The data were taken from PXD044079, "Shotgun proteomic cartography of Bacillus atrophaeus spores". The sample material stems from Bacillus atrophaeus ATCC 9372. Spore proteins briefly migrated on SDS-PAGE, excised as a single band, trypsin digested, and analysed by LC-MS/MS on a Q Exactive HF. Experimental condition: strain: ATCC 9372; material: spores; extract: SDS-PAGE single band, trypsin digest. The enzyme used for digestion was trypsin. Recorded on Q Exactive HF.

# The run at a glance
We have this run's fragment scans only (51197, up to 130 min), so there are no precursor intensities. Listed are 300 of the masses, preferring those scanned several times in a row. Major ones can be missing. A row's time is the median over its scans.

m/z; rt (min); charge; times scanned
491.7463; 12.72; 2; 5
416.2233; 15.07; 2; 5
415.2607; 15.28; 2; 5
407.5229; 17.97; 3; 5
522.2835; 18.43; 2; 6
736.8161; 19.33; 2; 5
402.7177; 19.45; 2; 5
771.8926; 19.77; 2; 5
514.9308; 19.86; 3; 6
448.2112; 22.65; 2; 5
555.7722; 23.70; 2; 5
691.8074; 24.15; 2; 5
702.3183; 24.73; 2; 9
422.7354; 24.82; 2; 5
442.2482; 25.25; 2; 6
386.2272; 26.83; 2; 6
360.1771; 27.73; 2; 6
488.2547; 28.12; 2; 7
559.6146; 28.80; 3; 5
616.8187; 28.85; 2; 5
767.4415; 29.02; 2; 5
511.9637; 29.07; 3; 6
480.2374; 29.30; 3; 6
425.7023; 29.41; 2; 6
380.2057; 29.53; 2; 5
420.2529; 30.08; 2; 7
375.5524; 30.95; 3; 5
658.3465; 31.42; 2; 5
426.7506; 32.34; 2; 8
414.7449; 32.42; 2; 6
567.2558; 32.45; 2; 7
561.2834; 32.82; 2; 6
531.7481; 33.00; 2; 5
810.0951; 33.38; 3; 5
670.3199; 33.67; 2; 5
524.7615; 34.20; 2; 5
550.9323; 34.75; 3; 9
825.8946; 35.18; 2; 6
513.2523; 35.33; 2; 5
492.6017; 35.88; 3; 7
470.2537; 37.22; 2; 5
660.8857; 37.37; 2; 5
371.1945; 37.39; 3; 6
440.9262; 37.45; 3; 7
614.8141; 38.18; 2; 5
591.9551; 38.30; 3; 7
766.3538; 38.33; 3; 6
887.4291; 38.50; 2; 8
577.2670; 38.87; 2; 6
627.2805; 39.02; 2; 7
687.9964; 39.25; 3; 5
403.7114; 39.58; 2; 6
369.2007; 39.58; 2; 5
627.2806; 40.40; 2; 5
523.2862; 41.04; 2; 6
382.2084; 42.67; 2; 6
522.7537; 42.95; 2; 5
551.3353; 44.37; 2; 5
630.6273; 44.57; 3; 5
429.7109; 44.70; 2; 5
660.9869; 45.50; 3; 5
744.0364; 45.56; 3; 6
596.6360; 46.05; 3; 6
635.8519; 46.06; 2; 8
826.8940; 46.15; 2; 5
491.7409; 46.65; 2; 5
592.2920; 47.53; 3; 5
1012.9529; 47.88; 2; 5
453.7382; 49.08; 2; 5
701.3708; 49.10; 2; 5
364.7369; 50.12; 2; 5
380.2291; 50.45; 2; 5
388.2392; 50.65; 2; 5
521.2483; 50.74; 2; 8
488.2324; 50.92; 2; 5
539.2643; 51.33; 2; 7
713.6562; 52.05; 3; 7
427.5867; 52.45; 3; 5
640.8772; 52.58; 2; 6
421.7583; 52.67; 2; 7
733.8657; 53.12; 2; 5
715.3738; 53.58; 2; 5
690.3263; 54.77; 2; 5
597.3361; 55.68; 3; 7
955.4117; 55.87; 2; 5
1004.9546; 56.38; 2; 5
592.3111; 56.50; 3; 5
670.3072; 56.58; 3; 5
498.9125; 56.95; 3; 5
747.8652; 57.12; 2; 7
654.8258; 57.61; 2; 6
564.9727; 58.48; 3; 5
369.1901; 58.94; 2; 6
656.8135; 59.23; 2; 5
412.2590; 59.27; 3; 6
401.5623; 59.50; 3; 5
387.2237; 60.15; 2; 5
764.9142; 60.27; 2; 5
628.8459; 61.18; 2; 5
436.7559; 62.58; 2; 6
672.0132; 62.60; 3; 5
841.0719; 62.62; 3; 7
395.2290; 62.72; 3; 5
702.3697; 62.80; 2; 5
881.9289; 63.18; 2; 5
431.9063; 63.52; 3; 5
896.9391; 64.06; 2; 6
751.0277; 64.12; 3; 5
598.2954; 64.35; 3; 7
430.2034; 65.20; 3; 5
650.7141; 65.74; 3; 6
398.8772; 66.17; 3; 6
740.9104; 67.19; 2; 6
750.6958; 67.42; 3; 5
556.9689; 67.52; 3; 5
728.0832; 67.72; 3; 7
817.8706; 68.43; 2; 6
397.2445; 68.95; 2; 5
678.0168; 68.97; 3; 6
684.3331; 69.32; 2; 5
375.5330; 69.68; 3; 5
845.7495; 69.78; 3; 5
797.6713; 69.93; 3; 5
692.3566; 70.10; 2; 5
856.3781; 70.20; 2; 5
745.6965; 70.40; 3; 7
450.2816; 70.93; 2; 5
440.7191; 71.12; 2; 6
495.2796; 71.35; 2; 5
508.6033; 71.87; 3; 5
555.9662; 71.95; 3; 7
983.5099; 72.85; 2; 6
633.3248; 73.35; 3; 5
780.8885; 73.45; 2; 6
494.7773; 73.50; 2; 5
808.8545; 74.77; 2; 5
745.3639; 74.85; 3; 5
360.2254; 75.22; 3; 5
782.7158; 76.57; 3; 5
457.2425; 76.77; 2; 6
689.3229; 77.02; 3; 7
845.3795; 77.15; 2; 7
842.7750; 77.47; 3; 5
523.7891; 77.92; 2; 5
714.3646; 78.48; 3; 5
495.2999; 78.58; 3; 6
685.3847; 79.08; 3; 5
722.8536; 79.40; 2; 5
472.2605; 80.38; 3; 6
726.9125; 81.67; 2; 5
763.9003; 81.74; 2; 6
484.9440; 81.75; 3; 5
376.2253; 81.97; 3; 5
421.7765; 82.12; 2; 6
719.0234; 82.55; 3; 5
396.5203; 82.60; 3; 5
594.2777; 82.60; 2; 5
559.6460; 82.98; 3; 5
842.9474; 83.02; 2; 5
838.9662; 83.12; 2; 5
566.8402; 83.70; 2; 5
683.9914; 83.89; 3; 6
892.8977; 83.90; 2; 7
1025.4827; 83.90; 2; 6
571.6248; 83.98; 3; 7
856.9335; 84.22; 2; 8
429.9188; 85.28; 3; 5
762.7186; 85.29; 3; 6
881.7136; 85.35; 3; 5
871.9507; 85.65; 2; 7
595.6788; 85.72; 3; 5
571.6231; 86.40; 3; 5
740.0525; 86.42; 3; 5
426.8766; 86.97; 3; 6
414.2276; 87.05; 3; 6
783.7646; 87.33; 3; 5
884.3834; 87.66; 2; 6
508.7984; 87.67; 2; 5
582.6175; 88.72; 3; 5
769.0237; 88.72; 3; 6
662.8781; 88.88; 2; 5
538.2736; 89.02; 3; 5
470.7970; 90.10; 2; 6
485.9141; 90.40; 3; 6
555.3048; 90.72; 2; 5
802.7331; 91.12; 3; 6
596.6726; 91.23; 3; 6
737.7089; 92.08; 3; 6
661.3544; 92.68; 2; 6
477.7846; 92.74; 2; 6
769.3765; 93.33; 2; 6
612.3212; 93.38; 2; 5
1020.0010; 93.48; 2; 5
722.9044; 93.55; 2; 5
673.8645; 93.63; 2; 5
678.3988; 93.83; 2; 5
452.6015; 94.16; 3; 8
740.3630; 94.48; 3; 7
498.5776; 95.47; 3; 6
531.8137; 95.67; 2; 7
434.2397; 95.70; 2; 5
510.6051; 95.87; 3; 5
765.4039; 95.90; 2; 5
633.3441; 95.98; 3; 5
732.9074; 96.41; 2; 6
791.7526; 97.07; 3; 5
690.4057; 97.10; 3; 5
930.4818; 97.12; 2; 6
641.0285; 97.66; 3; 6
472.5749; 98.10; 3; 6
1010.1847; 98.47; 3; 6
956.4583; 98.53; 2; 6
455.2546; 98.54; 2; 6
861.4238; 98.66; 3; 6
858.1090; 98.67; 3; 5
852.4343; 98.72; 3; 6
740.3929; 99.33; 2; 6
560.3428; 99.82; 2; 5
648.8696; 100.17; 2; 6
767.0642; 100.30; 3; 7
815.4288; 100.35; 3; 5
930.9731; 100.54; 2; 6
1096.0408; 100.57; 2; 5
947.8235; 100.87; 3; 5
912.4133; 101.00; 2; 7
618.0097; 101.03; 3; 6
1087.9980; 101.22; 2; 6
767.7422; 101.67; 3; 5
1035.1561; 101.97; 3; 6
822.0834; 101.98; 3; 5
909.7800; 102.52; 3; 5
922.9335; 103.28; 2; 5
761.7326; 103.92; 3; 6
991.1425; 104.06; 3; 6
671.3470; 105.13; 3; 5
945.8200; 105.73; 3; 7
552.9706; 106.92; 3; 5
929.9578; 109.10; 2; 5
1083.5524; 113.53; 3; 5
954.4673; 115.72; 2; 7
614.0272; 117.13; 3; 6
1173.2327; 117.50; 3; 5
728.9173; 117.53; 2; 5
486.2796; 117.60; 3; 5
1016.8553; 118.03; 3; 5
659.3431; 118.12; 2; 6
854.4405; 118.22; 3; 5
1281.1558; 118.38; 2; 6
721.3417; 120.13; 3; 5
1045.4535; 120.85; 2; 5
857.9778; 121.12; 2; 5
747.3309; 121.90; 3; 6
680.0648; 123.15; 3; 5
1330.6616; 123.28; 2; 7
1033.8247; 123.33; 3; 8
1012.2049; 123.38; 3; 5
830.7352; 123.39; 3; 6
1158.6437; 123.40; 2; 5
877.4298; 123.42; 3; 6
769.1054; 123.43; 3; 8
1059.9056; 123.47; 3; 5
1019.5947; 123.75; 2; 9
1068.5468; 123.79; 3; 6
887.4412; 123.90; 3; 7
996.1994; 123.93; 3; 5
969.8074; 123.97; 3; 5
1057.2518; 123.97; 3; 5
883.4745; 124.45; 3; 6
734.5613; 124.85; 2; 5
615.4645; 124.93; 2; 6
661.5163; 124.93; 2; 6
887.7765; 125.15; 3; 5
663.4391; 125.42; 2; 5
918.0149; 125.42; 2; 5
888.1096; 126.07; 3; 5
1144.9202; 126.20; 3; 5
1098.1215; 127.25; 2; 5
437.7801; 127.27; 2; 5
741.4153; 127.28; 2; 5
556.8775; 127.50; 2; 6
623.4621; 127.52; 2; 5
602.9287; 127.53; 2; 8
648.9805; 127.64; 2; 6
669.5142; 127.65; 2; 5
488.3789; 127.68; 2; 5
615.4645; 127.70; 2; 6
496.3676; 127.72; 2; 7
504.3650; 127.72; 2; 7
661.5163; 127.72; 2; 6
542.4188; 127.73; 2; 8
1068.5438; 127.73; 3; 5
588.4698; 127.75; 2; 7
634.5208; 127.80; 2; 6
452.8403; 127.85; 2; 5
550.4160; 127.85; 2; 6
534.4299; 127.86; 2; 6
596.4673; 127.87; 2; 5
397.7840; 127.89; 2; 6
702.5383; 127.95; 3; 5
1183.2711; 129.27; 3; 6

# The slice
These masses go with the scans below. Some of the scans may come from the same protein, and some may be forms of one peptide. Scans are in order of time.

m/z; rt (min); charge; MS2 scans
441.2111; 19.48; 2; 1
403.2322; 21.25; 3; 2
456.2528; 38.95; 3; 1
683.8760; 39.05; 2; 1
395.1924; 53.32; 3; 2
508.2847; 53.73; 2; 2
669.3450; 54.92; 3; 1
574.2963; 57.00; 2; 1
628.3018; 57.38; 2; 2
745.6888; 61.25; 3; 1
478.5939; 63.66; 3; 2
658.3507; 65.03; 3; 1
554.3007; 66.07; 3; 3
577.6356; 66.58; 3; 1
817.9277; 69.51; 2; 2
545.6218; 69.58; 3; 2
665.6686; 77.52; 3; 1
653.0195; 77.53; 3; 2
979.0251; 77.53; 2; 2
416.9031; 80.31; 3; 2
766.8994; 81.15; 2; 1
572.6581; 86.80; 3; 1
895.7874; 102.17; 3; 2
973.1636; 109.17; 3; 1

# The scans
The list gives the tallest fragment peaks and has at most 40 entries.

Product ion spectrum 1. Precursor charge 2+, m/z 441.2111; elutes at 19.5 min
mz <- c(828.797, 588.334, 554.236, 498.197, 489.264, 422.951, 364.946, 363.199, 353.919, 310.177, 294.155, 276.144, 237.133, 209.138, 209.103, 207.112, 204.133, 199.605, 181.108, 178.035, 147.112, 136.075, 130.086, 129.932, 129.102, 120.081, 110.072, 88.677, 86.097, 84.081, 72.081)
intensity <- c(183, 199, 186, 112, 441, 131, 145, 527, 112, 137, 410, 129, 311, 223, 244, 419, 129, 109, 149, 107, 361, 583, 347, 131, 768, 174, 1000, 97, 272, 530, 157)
Peak assignments: 147.11: y1 +K, 310.18: y2 +Y, 209.10: b2 +HA, 129.10: y1-H2O, 130.09: y1-NH3, 554.24: b5-H2O, 181.11: a2, 84.08: imm. K-NH3, 110.07: imm. H, 120.08: imm. F, 136.08: imm. Y
Sequence: HAESFYK (0.95)

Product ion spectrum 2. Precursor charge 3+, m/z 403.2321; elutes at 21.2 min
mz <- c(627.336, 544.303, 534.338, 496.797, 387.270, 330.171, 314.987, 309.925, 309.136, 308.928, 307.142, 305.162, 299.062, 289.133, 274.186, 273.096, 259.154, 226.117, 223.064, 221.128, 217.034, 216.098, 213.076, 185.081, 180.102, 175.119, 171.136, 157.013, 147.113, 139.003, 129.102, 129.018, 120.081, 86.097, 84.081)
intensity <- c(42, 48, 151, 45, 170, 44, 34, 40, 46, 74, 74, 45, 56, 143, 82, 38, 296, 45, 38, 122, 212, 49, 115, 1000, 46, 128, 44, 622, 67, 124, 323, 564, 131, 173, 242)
Peak assignments: 175.12: y1 +R, 274.19: y2 +V, 387.27: y3 +I, 534.34: y4 +F, 496.80: y8 2+, 216.10: b2 +TN, 84.08: imm. K-NH3, 86.10: imm. L/I, 120.08: imm. F
Sequence: TNKSDKFIVR (0.99)

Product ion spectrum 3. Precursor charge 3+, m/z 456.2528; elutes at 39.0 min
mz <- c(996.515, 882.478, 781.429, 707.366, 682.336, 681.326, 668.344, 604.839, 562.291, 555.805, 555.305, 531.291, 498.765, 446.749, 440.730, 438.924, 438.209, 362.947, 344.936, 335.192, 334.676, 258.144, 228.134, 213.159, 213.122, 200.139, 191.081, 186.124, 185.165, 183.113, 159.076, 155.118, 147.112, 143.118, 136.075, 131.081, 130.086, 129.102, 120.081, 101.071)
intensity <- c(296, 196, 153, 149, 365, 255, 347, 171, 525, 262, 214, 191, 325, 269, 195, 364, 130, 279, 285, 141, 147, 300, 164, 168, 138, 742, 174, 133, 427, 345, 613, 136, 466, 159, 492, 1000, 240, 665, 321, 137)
Peak assignments: 147.11: y1 +K, 531.29: y5, 668.34: y6 +H, 334.68: y6 2+, 781.43: y7 +L, 882.48: y8 +T, 996.52: y9 +N, 498.77: y9 2+, 555.31: y10 2+ +I, 604.84: y11 2+ +V, 159.08: b2 +SA, 258.14: b3 +V, 129.10: y1-H2O, 130.09: y1-NH3, 131.08: a2, 101.07: imm. Q, 555.81: y10 2+ 13C
Sequence: SAVINTLHNAAQK (0.99)

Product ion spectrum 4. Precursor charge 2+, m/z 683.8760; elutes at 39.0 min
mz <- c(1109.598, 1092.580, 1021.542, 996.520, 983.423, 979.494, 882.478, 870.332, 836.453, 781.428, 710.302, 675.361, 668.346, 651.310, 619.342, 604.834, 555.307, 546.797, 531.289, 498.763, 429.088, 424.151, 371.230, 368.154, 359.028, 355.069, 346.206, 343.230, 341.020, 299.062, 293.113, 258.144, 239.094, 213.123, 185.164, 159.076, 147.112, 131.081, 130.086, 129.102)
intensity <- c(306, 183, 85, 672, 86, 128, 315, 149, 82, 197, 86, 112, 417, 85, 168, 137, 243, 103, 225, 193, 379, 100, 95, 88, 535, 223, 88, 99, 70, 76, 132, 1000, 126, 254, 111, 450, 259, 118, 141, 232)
The same neutral mass as scan 3, in a different charge state and at about the same time. The peaks in common include scan 3's y5, y6, y7, y8, y9, y9 2+, y10 2+ and y11 2+.
Peak assignments: 147.11: y1 +K, 346.21: y3 +AQ, 531.29: y5 +NA, 668.35: y6 +H, 781.43: y7 +L, 882.48: y8 +T, 996.52: y9 +N, 498.76: y9 2+, 1109.60: y10 +I, 555.31: y10 2+, 604.83: y11 2+ +V, 159.08: b2 +SA, 258.14: b3 +V, 371.23: b4 +I, 836.45: b8, 1021.54: b10 +NA, 1092.58: b11 +A, 546.80: b11 2+, 129.10: y1-H2O, 130.09: y1-NH3, 651.31: y6-NH3, 979.49: y9-NH3, 131.08: a2, 343.23: a4, 675.36: precursor-NH3 2+
Sequence: SAVINTLHNAAQK (0.99)

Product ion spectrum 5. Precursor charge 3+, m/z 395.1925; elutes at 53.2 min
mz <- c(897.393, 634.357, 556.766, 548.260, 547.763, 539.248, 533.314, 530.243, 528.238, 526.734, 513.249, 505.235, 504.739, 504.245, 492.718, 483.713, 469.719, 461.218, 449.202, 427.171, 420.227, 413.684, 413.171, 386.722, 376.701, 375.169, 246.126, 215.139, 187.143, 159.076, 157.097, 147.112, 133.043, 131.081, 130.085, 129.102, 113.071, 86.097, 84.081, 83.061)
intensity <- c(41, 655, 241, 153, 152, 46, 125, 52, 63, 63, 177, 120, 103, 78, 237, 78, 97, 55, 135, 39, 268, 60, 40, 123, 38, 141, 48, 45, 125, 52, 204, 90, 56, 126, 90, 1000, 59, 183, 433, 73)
Peak assignments: no ion series assigned
Sequence: unassigned

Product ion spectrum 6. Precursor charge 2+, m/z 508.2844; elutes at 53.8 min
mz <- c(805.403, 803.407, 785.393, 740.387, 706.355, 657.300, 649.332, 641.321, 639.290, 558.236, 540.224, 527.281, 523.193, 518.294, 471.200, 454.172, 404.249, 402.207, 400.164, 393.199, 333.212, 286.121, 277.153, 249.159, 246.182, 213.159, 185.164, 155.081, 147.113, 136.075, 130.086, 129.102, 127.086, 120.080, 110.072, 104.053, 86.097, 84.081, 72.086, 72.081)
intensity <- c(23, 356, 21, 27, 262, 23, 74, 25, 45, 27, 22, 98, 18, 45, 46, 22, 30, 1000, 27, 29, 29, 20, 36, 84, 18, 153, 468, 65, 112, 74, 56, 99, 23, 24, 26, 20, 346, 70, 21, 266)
Peak assignments: 147.11: y1 +K, 246.18: y2 +V, 333.21: y3 +S, 404.25: y4 +A, 518.29: y5 +N, 649.33: y6 +M, 706.36: y7 +G, 803.41: y8 +P, 402.21: y8 2+, 213.16: b2 +VL, 129.10: y1-H2O, 130.09: y1-NH3, 785.39: y8-H2O, 393.20: y8-H2O 2+, 185.16: a2, 127.09: internal PG-CO, 155.08: internal PG, 286.12: internal PGM, 400.16: internal PGMN, 471.20: internal PGMNA, 558.24: internal PGMNAS, 72.08: imm. V, 84.08: imm. K-NH3, 86.10: imm. L/I, 104.05: imm. M
Sequence: VLPGMNASVK (0.99)

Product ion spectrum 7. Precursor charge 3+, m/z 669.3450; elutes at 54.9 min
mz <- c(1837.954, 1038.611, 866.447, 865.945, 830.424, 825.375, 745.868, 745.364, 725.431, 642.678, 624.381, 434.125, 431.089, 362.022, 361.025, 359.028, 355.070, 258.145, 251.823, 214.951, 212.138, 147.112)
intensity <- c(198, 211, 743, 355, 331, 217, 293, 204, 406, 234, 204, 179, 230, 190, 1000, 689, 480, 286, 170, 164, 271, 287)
Peak assignments: 147.11: y1 +K, 830.42: y14 2+, 865.95: y15 2+ +A, 745.36: b13 2+, 258.15: y2-NH3, 212.14: b2-CH4SO, 745.87: b13 2+ 13C
Sequence: M[Oxidation]KANEIRDLTTAEIEQK (0.90)

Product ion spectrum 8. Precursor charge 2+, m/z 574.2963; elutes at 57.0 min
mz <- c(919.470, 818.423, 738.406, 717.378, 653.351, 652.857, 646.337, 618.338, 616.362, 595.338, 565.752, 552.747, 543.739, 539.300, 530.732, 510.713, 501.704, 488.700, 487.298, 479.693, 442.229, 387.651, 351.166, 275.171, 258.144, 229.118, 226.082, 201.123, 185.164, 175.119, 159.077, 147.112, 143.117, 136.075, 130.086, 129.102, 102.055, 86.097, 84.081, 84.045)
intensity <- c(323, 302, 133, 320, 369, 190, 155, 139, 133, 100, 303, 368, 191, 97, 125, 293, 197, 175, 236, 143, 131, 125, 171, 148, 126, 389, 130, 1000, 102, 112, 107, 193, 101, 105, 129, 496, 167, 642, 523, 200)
Peak assignments: 147.11: y1 +K, 275.17: y2 +Q, 646.34: y5 +EIE, 717.38: y6 +A, 818.42: y7 +T, 919.47: y8 +T, 229.12: b2 +DL, 129.10: y1-H2O, 130.09: y1-NH3, 258.14: y2-NH3, 201.12: a2, 84.05: imm. E-H2O, 84.08: imm. K-NH3, 86.10: imm. L/I, 102.06: imm. E
Sequence: DLTTAEIEQK (0.99)

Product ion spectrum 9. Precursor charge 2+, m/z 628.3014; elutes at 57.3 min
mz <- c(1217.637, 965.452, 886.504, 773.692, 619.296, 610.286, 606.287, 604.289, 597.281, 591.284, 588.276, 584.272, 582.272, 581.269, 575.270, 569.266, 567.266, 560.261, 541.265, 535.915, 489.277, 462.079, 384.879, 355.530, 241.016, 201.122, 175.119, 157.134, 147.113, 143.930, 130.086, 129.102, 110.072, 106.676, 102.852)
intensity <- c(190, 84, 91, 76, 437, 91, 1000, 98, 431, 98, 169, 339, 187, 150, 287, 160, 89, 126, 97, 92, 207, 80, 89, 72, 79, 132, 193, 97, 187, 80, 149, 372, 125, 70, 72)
Peak assignments: no ion series assigned
Sequence: not identified

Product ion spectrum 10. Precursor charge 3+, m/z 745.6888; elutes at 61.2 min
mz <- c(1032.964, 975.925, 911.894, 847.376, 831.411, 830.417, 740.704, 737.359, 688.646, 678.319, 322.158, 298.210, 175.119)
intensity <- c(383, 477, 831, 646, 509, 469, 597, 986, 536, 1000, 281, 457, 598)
Peak assignments: 175.12: y1 +R, 678.32: y5, 847.38: y13 2+, 911.89: y14 2+ +E, 975.93: y15 2+ +Q, 688.65: y16 3+ +L
Sequence: GLLQESHEEVYRDPYQDR selected as M+1 (0.90)

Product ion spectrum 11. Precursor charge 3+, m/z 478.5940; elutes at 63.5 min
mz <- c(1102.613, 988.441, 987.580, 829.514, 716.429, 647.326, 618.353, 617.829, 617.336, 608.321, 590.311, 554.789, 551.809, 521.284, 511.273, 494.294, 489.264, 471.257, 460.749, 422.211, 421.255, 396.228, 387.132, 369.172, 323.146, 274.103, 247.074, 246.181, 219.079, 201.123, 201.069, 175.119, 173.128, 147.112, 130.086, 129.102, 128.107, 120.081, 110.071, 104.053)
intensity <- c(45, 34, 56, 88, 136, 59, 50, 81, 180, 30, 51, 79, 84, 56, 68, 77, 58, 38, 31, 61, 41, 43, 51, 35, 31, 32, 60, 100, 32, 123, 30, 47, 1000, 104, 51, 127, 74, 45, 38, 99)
Peak assignments: 147.11: y1 +K, 246.18: y2 +V, 489.26: y4 +NE, 716.43: y6 +VK, 829.51: y7 +I, 987.58: y9 +GT, 494.29: y9 2+, 1102.61: y10 +D, 551.81: y10 2+, 201.12: b2 +SI, 129.10: y1-H2O, 130.09: y1-NH3, 471.26: y4-H2O, 608.32: y11-H2O 2+, 173.13: a2, 219.08: internal MD-CO, 247.07: internal MD, 274.10: internal DGT, 104.05: imm. M
Sequence: SIMDGTIVKNEVK (0.99)

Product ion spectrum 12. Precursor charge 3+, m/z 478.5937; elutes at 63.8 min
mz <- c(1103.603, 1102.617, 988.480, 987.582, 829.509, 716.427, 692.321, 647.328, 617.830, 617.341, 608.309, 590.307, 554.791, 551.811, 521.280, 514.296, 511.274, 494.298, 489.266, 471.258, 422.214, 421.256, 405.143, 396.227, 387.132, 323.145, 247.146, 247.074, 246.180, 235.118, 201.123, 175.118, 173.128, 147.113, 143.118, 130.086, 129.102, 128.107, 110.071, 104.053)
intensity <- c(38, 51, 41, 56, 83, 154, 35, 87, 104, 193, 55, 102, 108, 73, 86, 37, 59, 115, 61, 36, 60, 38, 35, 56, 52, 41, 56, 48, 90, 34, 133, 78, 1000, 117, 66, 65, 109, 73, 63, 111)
The same precursor as scan 11 and at about the same time. Shared peaks include that scan's y2, y4, y6, y7, y9, y9 2+, y10 and y10 2+.
Peak assignments: 147.11: y1 +K, 246.18: y2 +V, 489.27: y4 +NE, 716.43: y6 +VK, 829.51: y7 +I, 987.58: y9 +GT, 494.30: y9 2+, 1102.62: y10 +D, 551.81: y10 2+, 617.34: y11 2+ +M, 201.12: b2 +SI, 129.10: y1-H2O, 130.09: y1-NH3, 471.26: y4-H2O, 521.28: b10-H2O 2+, 173.13: a2, 247.07: internal MD, 405.14: internal MDGT, 104.05: imm. M
Sequence: SIMDGTIVKNEVK (0.99)

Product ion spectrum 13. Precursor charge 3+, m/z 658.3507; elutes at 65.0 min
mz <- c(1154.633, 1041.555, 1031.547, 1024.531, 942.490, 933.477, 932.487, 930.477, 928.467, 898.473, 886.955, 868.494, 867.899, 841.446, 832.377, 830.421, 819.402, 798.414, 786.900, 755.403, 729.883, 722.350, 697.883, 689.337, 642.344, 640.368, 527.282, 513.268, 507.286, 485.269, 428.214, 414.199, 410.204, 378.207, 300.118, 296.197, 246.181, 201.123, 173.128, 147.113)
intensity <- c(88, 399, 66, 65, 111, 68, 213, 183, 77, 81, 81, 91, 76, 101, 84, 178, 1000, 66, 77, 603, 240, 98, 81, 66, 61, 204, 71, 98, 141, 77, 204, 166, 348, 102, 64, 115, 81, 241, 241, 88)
Peak assignments: 147.11: y1 +K, 246.18: y2 +V, 722.35: y7, 819.40: y8 +P, 410.20: y8 2+, 932.49: y9 +L, 1031.55: y10 +V, 729.88: y14 2+, 786.90: y15 2+ +N, 830.42: y16 2+ +S, 886.96: y17 2+ +I, 930.48: y18 2+ +S, 201.12: b2 +IS, 942.49: b9, 1041.56: b10 +V, 1154.63: b11 +L, 755.40: y8-CH4SO, 378.21: y8-CH4SO 2+, 697.88: y14-CH4SO 2+, 898.47: y18-CH4SO 2+, 296.20: b3-H2O, 1024.53: b10-NH3, 173.13: a2, 300.12: internal PSD, 428.21: internal PSDK, 527.28: internal PSDKV, 640.37: internal PSDKVL
Sequence: ISISNPSDKVLPGM[Oxidation]NASVK (0.99)

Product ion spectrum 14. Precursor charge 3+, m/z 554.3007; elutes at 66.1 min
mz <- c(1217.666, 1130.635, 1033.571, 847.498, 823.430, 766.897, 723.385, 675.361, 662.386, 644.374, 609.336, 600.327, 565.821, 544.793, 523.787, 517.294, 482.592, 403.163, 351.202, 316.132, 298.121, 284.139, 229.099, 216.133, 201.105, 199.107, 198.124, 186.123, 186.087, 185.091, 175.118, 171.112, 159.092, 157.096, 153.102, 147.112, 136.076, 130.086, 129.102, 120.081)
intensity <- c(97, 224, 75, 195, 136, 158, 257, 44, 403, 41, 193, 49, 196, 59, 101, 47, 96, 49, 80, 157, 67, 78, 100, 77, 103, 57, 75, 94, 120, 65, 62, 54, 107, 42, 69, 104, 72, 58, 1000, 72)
Peak assignments: 147.11: y1 +K, 351.20: y3 +GF, 662.39: y6 +PTL, 847.50: y8 +GK, 1033.57: y9 +W, 517.29: y9 2+, 1130.64: y10 +P, 565.82: y10 2+, 1217.67: y11 +S, 609.34: y11 2+, 723.39: y13 2+ +PM, 482.59: y13 3+, 766.90: y14 2+ +S, 216.13: b2 +KS, 157.10: b3 2+ +P, 129.10: y1-H2O, 130.09: y1-NH3, 644.37: y6-H2O, 600.33: y11-H2O 2+, 198.12: b2-H2O, 199.11: b2-NH3, 675.36: b13-H2O 2+, 171.11: internal LG, 185.09: internal SP, 186.12: internal GK, 201.11: internal PM-CO, 229.10: internal PM, 284.14: internal PW, 298.12: internal SPM-H2O, 316.13: internal SPM, 403.16: internal SPMS, 120.08: imm. F, 159.09: imm. W
Sequence: KSPMSPWGKPTLGFK (0.99)

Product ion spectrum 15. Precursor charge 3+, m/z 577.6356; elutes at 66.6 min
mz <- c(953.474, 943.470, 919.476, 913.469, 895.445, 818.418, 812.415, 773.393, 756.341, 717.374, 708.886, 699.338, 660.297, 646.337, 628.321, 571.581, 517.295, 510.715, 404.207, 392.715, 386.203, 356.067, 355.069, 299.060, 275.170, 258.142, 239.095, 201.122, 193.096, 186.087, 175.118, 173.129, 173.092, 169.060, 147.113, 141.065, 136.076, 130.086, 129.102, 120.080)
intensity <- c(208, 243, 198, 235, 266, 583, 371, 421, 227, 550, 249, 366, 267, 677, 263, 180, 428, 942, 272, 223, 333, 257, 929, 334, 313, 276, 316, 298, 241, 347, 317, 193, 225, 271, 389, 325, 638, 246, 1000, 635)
Relative to scan 8, this peptide measures about 583.31 Da heavier. Recurring here: that scan's y1, y2, y5, y6, y7 and y8. Shifted by that mass: scan 8's b2 to 812.42 (b7 here).
Peak assignments: 147.11: y1 +K, 275.17: y2 +Q, 517.30: y4 +IE, 646.34: y5 +E, 717.37: y6 +A, 818.42: y7 +T, 919.48: y8 +T, 708.89: y12 2+, 186.09: b2 +AN, 699.34: b6, 812.42: b7 +L, 913.47: b8 +T, 129.10: y1-H2O, 130.09: y1-NH3, 258.14: y2-NH3, 386.20: y3-H2O, 628.32: y5-H2O, 169.06: b2-NH3, 173.09: internal TA
Sequence: ANEIRDLTTAEIEQK (0.99)

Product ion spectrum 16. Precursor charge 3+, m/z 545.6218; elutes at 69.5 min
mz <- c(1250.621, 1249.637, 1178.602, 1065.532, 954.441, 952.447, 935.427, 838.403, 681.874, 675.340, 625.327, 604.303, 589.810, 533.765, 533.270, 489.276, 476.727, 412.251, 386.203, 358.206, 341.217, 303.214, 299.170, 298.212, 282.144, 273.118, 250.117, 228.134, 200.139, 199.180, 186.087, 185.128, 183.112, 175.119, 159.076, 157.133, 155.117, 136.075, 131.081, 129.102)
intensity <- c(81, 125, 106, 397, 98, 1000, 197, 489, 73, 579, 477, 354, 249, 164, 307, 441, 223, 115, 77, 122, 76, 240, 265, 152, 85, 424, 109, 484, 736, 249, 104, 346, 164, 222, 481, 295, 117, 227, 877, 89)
Peak assignments: 175.12: y1 +R, 303.21: y2 +K, 489.28: y4 +GE, 604.30: y5 +D, 675.34: y6 +A, 838.40: y7 +Y, 952.45: y8 +N, 476.73: y8 2+, 1065.53: y9 +I, 533.27: y9 2+, 589.81: y10 2+ +L, 625.33: y11 2+ +A, 681.87: y12 2+ +I, 159.08: b2 +SA, 273.12: b3 +N, 386.20: b4 +I, 935.43: y8-NH3, 131.08: a2, 358.21: a4, 157.13: internal IA-CO, 185.13: internal IA, 186.09: internal AN, 200.14: internal NI-CO, 228.13: internal NI, 298.21: internal IAL, 299.17: internal ANI, 341.22: internal LIN, 412.25: internal NIAL, 136.08: imm. Y
Sequence: SANIALINYADGEKR (0.99)

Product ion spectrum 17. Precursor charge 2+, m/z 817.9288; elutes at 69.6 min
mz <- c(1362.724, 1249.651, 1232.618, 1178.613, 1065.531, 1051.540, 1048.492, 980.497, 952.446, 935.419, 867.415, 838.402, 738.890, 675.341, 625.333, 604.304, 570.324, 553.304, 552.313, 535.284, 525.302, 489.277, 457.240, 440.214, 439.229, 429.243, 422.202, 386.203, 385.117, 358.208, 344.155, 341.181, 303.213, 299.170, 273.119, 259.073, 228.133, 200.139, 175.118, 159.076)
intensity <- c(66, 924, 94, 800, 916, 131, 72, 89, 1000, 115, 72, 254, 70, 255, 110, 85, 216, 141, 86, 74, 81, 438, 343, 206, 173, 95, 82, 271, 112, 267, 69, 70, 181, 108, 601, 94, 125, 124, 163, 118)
Same neutral mass as scan 16, in a different charge state and at about the same time. The peaks in common include scan 16's y2, y4, y5, y6, y7, y8, y9 and y11 2+.
Peak assignments: 175.12: y1 +R, 303.21: y2 +K, 489.28: y4 +GE, 604.30: y5 +D, 675.34: y6 +A, 838.40: y7 +Y, 952.45: y8 +N, 1065.53: y9 +I, 1178.61: y10 +L, 1249.65: y11 +A, 625.33: y11 2+, 1362.72: y12 +I, 738.89: y13 2+ +N, 159.08: b2 +SA, 273.12: b3 +N, 386.20: b4 +I, 457.24: b5 +A, 570.32: b6 +L, 935.42: y8-NH3, 1232.62: y11-NH3, 439.23: b5-H2O, 440.21: b5-NH3, 552.31: b6-H2O, 358.21: a4, 429.24: a5, 200.14: internal NI-CO, 228.13: internal NI, 299.17: internal ANI
Sequence: SANIALINYADGEKR (0.99)

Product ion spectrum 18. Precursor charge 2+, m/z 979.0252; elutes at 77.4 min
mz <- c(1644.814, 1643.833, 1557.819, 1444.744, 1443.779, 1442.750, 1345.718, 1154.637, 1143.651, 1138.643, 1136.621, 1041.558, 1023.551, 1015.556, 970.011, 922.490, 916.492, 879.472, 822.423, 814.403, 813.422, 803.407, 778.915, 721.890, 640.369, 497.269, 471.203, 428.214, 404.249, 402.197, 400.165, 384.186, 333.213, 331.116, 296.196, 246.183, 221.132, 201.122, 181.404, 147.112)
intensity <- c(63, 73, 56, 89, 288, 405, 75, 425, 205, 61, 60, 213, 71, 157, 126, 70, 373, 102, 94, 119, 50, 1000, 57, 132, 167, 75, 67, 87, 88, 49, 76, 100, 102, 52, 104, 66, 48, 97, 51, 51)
Compared with scan 13, the neutral mass is about 15.99 Da lighter. Shared peaks include that scan's b2, b10, b11, y1 and y2. Shifted by that mass, divided by the ion's charge: that scan's y8 to 803.41, y9 to 916.49, y10 to 1015.56, y14 2+ to 721.89, y15 2+ to 778.92.
Peak assignments: 147.11: y1 +K, 246.18: y2 +V, 333.21: y3 +S, 404.25: y4 +A, 803.41: y8, 916.49: y9 +L, 1015.56: y10 +V, 1143.65: y11 +K, 1345.72: y13 +SD, 1442.75: y14 +P, 721.89: y14 2+, 778.92: y15 2+ +N, 1643.83: y16 +S, 822.42: y16 2+, 922.49: y18 2+ +SI, 201.12: b2 +IS, 814.40: b8, 1041.56: b10 +KV, 1154.64: b11 +L, 813.42: y16-H2O 2+, 296.20: b3-H2O, 497.27: b5-H2O, 1023.55: b10-H2O, 1136.62: b11-H2O, 970.01: precursor-H2O 2+, 400.17: internal PGMN, 402.20: internal SISN, 428.21: internal PSDK, 471.20: internal PGMNA, 640.37: internal PSDKVL
Sequence: ISISNPSDKVLPGMNASVK (0.99)

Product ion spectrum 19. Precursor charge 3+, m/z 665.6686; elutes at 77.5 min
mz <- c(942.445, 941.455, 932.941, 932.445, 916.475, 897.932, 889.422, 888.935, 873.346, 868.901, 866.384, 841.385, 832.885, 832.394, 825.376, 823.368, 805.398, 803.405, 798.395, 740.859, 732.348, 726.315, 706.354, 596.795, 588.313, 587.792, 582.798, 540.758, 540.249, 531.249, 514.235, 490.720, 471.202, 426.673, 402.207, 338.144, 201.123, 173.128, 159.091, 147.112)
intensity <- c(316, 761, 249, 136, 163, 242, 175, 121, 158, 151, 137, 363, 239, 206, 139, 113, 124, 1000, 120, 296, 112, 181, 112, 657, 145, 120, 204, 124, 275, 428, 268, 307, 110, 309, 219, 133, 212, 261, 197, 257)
Compared with scan 18, this peptide measures about 37.95 Da heavier. Recurring here: scan 18's b2, y1 and y8. Moved by the same mass, divided by the ion's charge: scan 18's y14 2+ to 740.86, y16 2+ to 841.39, y18 2+ to 941.46.
Peak assignments: 147.11: y1 +K, 706.35: y7, 803.41: y8 +P, 402.21: y8 2+, 740.86: y14 2+, 841.39: y16 2+ +SN, 897.93: y17 2+ +I, 941.46: y18 2+ +S, 201.12: b2 +IS, 490.72: b9 2+, 540.25: b10 2+ +V, 596.80: b11 2+ +L, 732.35: y14-NH3 2+, 832.39: y16-H2O 2+, 832.89: y16-NH3 2+, 888.94: y17-H2O 2+, 889.42: y17-NH3 2+, 932.45: y18-H2O 2+, 932.94: y18-NH3 2+, 531.25: b10-H2O 2+, 587.79: b11-H2O 2+, 173.13: a2, 471.20: internal PGMNA
Sequence: ISISNPSDKVLPGMNASVK and a calcium ion in place of two protons (+37.947 Da), position not fixed by the fragments (0.90)

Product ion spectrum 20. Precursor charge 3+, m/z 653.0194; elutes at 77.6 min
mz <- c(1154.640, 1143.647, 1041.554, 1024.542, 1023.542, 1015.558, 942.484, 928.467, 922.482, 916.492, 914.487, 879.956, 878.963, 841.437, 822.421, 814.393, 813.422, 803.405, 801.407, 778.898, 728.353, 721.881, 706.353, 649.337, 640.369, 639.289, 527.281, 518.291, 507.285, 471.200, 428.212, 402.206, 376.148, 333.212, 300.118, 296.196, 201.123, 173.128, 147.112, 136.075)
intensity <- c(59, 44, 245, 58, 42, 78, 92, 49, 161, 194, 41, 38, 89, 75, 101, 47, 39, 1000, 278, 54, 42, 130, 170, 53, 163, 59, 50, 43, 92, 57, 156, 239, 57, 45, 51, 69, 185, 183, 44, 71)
Same neutral mass as scan 18, in a different charge state and at about the same time. Shared peaks include scan 18's y8, y9, y10, y11, y14 2+, y15 2+, y16 2+ and y18 2+.
Peak assignments: 147.11: y1 +K, 333.21: y3 +SV, 518.29: y5 +NA, 649.34: y6 +M, 706.35: y7 +G, 803.41: y8 +P, 402.21: y8 2+, 916.49: y9 +L, 1015.56: y10 +V, 1143.65: y11 +K, 721.88: y14 2+ +PSD, 778.90: y15 2+ +N, 822.42: y16 2+ +S, 878.96: y17 2+ +I, 922.48: y18 2+ +S, 201.12: b2 +IS, 814.39: b8, 942.48: b9 +K, 1041.55: b10 +V, 1154.64: b11 +L, 813.42: y16-H2O 2+, 296.20: b3-H2O, 1023.54: b10-H2O, 173.13: a2, 914.49: a9, 300.12: internal PSD, 428.21: internal PSDK, 471.20: internal PGMNA, 527.28: internal PSDKV, 640.37: internal PSDKVL
Sequence: ISISNPSDKVLPGMNASVK (0.99)

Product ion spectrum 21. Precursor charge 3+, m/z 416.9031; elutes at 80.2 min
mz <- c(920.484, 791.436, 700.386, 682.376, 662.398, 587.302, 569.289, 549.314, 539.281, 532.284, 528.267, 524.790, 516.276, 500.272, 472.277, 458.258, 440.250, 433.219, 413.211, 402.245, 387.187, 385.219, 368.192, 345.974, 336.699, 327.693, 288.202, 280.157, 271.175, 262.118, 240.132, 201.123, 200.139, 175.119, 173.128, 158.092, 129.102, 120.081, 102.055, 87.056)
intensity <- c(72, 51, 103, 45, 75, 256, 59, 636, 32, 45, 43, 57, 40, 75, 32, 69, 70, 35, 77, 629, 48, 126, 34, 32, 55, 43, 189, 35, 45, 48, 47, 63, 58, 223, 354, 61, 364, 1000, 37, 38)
Peak assignments: 175.12: y1 +R, 288.20: y2 +L, 402.25: y3 +N, 549.31: y4 +F, 662.40: y5 +L, 791.44: y6 +E, 920.48: y7 +E, 524.79: y8 2+ +K, 201.12: b2 +SL, 458.26: b4 +KE, 587.30: b5 +E, 700.39: b6 +L, 158.09: y1-NH3, 271.18: y2-NH3, 385.22: y3-NH3, 532.28: y4-NH3, 516.28: y8-NH3 2+, 440.25: b4-H2O, 569.29: b5-H2O, 682.38: b6-H2O, 173.13: a2, 262.12: internal FN, 387.19: internal KEE, 500.27: internal LKEE, 87.06: imm. N, 102.06: imm. E, 120.08: imm. F
Sequence: SLKEELFNLR (0.99)

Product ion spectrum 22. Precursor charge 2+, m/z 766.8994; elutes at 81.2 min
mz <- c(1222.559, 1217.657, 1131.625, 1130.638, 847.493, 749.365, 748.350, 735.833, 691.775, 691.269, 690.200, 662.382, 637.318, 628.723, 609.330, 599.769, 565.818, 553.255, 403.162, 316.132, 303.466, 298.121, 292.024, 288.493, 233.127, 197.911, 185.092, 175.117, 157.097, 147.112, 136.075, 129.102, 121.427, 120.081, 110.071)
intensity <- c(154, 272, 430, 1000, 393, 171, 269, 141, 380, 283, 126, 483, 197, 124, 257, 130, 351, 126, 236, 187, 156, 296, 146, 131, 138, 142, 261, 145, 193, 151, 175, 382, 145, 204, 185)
Against scan 14, the neutral mass is about 128.10 Da lighter. Recurring here: that scan's y1, y6, y8, y10, y10 2+, y11 and y11 2+.
Peak assignments: 147.11: y1 +K, 662.38: y6, 847.49: y8 +GK, 1130.64: y10 +PW, 565.82: y10 2+, 1217.66: y11 +S, 609.33: y11 2+, 185.09: b2 +SP, 316.13: b3 +M, 403.16: b4 +S, 129.10: y1-H2O, 298.12: b3-H2O, 157.10: a2, 120.08: imm. F
Sequence: SPMSPWGKPTLGFK (0.90)

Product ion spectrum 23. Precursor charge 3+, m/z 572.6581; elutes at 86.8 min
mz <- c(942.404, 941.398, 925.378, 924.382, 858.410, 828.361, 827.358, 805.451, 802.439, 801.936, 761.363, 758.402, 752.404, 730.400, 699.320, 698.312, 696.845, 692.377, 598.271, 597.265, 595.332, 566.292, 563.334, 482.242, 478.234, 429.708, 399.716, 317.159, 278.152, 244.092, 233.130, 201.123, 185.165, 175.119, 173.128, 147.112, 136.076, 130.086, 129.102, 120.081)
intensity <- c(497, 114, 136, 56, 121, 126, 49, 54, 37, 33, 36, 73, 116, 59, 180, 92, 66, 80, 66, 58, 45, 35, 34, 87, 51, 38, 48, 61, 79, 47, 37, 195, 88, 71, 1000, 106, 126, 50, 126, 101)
Peak assignments: 175.12: y1 +R, 563.33: y4 +QFL, 692.38: y5 +E, 805.45: y6 +L, 752.40: y11 2+, 801.94: y12 2+ +V, 399.72: b6 2+, 185.17: a2, 120.08: imm. F, 136.08: imm. Y, 802.44: y12 2+ 13C
Sequence: LVYRHELLEQFLR (0.99)

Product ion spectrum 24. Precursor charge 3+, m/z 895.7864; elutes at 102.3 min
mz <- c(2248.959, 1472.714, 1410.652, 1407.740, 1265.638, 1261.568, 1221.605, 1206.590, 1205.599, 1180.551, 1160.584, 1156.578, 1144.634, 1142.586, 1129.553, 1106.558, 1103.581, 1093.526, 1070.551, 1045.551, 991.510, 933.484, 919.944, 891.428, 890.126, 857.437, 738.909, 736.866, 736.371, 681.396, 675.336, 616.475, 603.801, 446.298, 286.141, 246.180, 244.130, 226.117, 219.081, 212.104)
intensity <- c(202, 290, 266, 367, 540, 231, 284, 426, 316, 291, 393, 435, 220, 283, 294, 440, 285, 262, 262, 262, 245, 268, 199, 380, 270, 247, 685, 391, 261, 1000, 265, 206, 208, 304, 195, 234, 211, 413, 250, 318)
Peak assignments: 246.18: y2 +VK, 446.30: y4 +SI, 933.48: y9, 1093.53: y10 +C[Carbamidomethyl], 1180.55: y11 +S, 1410.65: y13 +ET, 1156.58: y21 2+, 891.43: b7, 1103.58: b9 +VL, 1160.58: b10 +G, 1142.59: b10-H2O, 226.12: internal TAA-H2O, 244.13: internal TAA
Sequence: NEQKDLYVLGIETSC[Carbamidomethyl]DETAASIVK selected as M+2 (0.90)

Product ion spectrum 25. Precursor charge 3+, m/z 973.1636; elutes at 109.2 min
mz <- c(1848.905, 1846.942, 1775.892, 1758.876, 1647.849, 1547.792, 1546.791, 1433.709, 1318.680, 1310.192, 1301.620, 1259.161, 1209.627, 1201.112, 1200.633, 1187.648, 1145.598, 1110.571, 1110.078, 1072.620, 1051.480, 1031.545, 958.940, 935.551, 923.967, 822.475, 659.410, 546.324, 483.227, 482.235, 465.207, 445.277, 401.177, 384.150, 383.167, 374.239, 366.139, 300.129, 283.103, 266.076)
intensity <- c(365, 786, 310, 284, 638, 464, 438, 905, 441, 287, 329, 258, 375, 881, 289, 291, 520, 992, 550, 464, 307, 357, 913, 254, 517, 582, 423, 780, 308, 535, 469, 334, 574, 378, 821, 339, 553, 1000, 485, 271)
Peak assignments: 374.24: y3 +NIK, 445.28: y4 +A, 546.32: y5 +T, 659.41: y6 +I, 822.48: y7 +Y, 935.55: y8 +L, 1072.62: y9 +H, 1187.65: y10 +D, 1318.68: y11 +M, 1433.71: y12 +D, 1546.79: y13 +I, 1647.85: y14 +T, 1775.89: y15 +Q, 1846.94: y16 +A, 923.97: y16 2+, 1110.08: y20 2+, 1145.60: y21 2+ +A, 1209.63: y22 2+ +Q, 1259.16: y23 2+ +V, 300.13: b3 +NGQ, 401.18: b4 +T, 1758.88: y15-NH3, 1200.63: y22-H2O 2+, 1201.11: y22-NH3 2+, 283.10: b3-NH3, 383.17: b4-H2O, 384.15: b4-NH3, 482.24: b5-H2O, 483.23: b5-NH3, 1110.57: y20 2+ 13C, 1547.79: y13 13C
Sequence: NGQTVQAGTTIAQTIDMDHLYITANIK (0.99)

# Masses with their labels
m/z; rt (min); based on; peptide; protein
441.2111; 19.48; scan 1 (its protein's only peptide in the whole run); HAESFYK; YaaC (A0ABN3ZKA3) (rests on one peptide)
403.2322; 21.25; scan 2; TNKSDKFIVR; rplB
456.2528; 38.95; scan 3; SAVINTLHNAAQK; tsaD
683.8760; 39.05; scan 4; SAVINTLHNAAQK; tsaD
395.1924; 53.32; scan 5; unknown; -
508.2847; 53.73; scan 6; VLPGMNASVK; YhbJ (A0ABN3Z641)
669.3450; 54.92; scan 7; M[Oxidation]KANEIRDLTTAEIEQK; rpmC
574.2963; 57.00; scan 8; DLTTAEIEQK; rpmC
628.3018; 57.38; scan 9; unknown; -
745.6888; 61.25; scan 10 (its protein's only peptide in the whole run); GLLQESHEEVYRDPYQDR selected as M+1; priA (rests on one peptide)
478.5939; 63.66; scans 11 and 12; SIMDGTIVKNEVK; YhbJ (A0ABN3Z641)
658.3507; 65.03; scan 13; ISISNPSDKVLPGM[Oxidation]NASVK; YhbJ (A0ABN3Z641)
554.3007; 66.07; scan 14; KSPMSPWGKPTLGFK; rplB
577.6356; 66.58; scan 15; ANEIRDLTTAEIEQK; rpmC
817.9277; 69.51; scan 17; SANIALINYADGEKR; rplB
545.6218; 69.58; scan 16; SANIALINYADGEKR; rplB
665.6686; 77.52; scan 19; ISISNPSDKVLPGMNASVK + a calcium ion in place of two protons (+37.947 Da) (site open); YhbJ (A0ABN3Z641)
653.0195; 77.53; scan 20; ISISNPSDKVLPGMNASVK; YhbJ (A0ABN3Z641)
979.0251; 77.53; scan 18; ISISNPSDKVLPGMNASVK; YhbJ (A0ABN3Z641)
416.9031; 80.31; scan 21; SLKEELFNLR; rpmC
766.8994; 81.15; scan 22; SPMSPWGKPTLGFK; rplB
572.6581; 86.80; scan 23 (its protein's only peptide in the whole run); LVYRHELLEQFLR; mntR (rests on one peptide)
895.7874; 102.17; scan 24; NEQKDLYVLGIETSC[Carbamidomethyl]DETAASIVK selected as M+2; tsaD
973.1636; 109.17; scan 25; NGQTVQAGTTIAQTIDMDHLYITANIK; YhbJ (A0ABN3Z641)

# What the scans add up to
- Scans 2, 14, 16, 17 and 22: 4 peptides of Large ribosomal subunit protein uL2 (rplB, A0ABN3ZIV0). These scans cover residues 88-102, 244-258 and 263-272 of its 277 residues.
- Scans 3, 4 and 24: 2 peptides of tRNA N6-adenosine threonylcarbamoyltransferase (tsaD, A0ABM5LT82). These scans cover residues 2-25 and 220-232 of its 346 residues.
- Scans 6, 11, 12, 13, 18, 19, 20 and 25: 4 peptides of YhbJ (BATR1942_02100, A0ABN3Z641). These scans cover residues 87-126 and 189-207 of its 210 residues.
- Scans 7, 8, 15 and 21: 4 peptides of Large ribosomal subunit protein uL29 (rpmC, A0ABM5M3I8). These scans cover residues 1-17 and 20-29 of its 66 residues.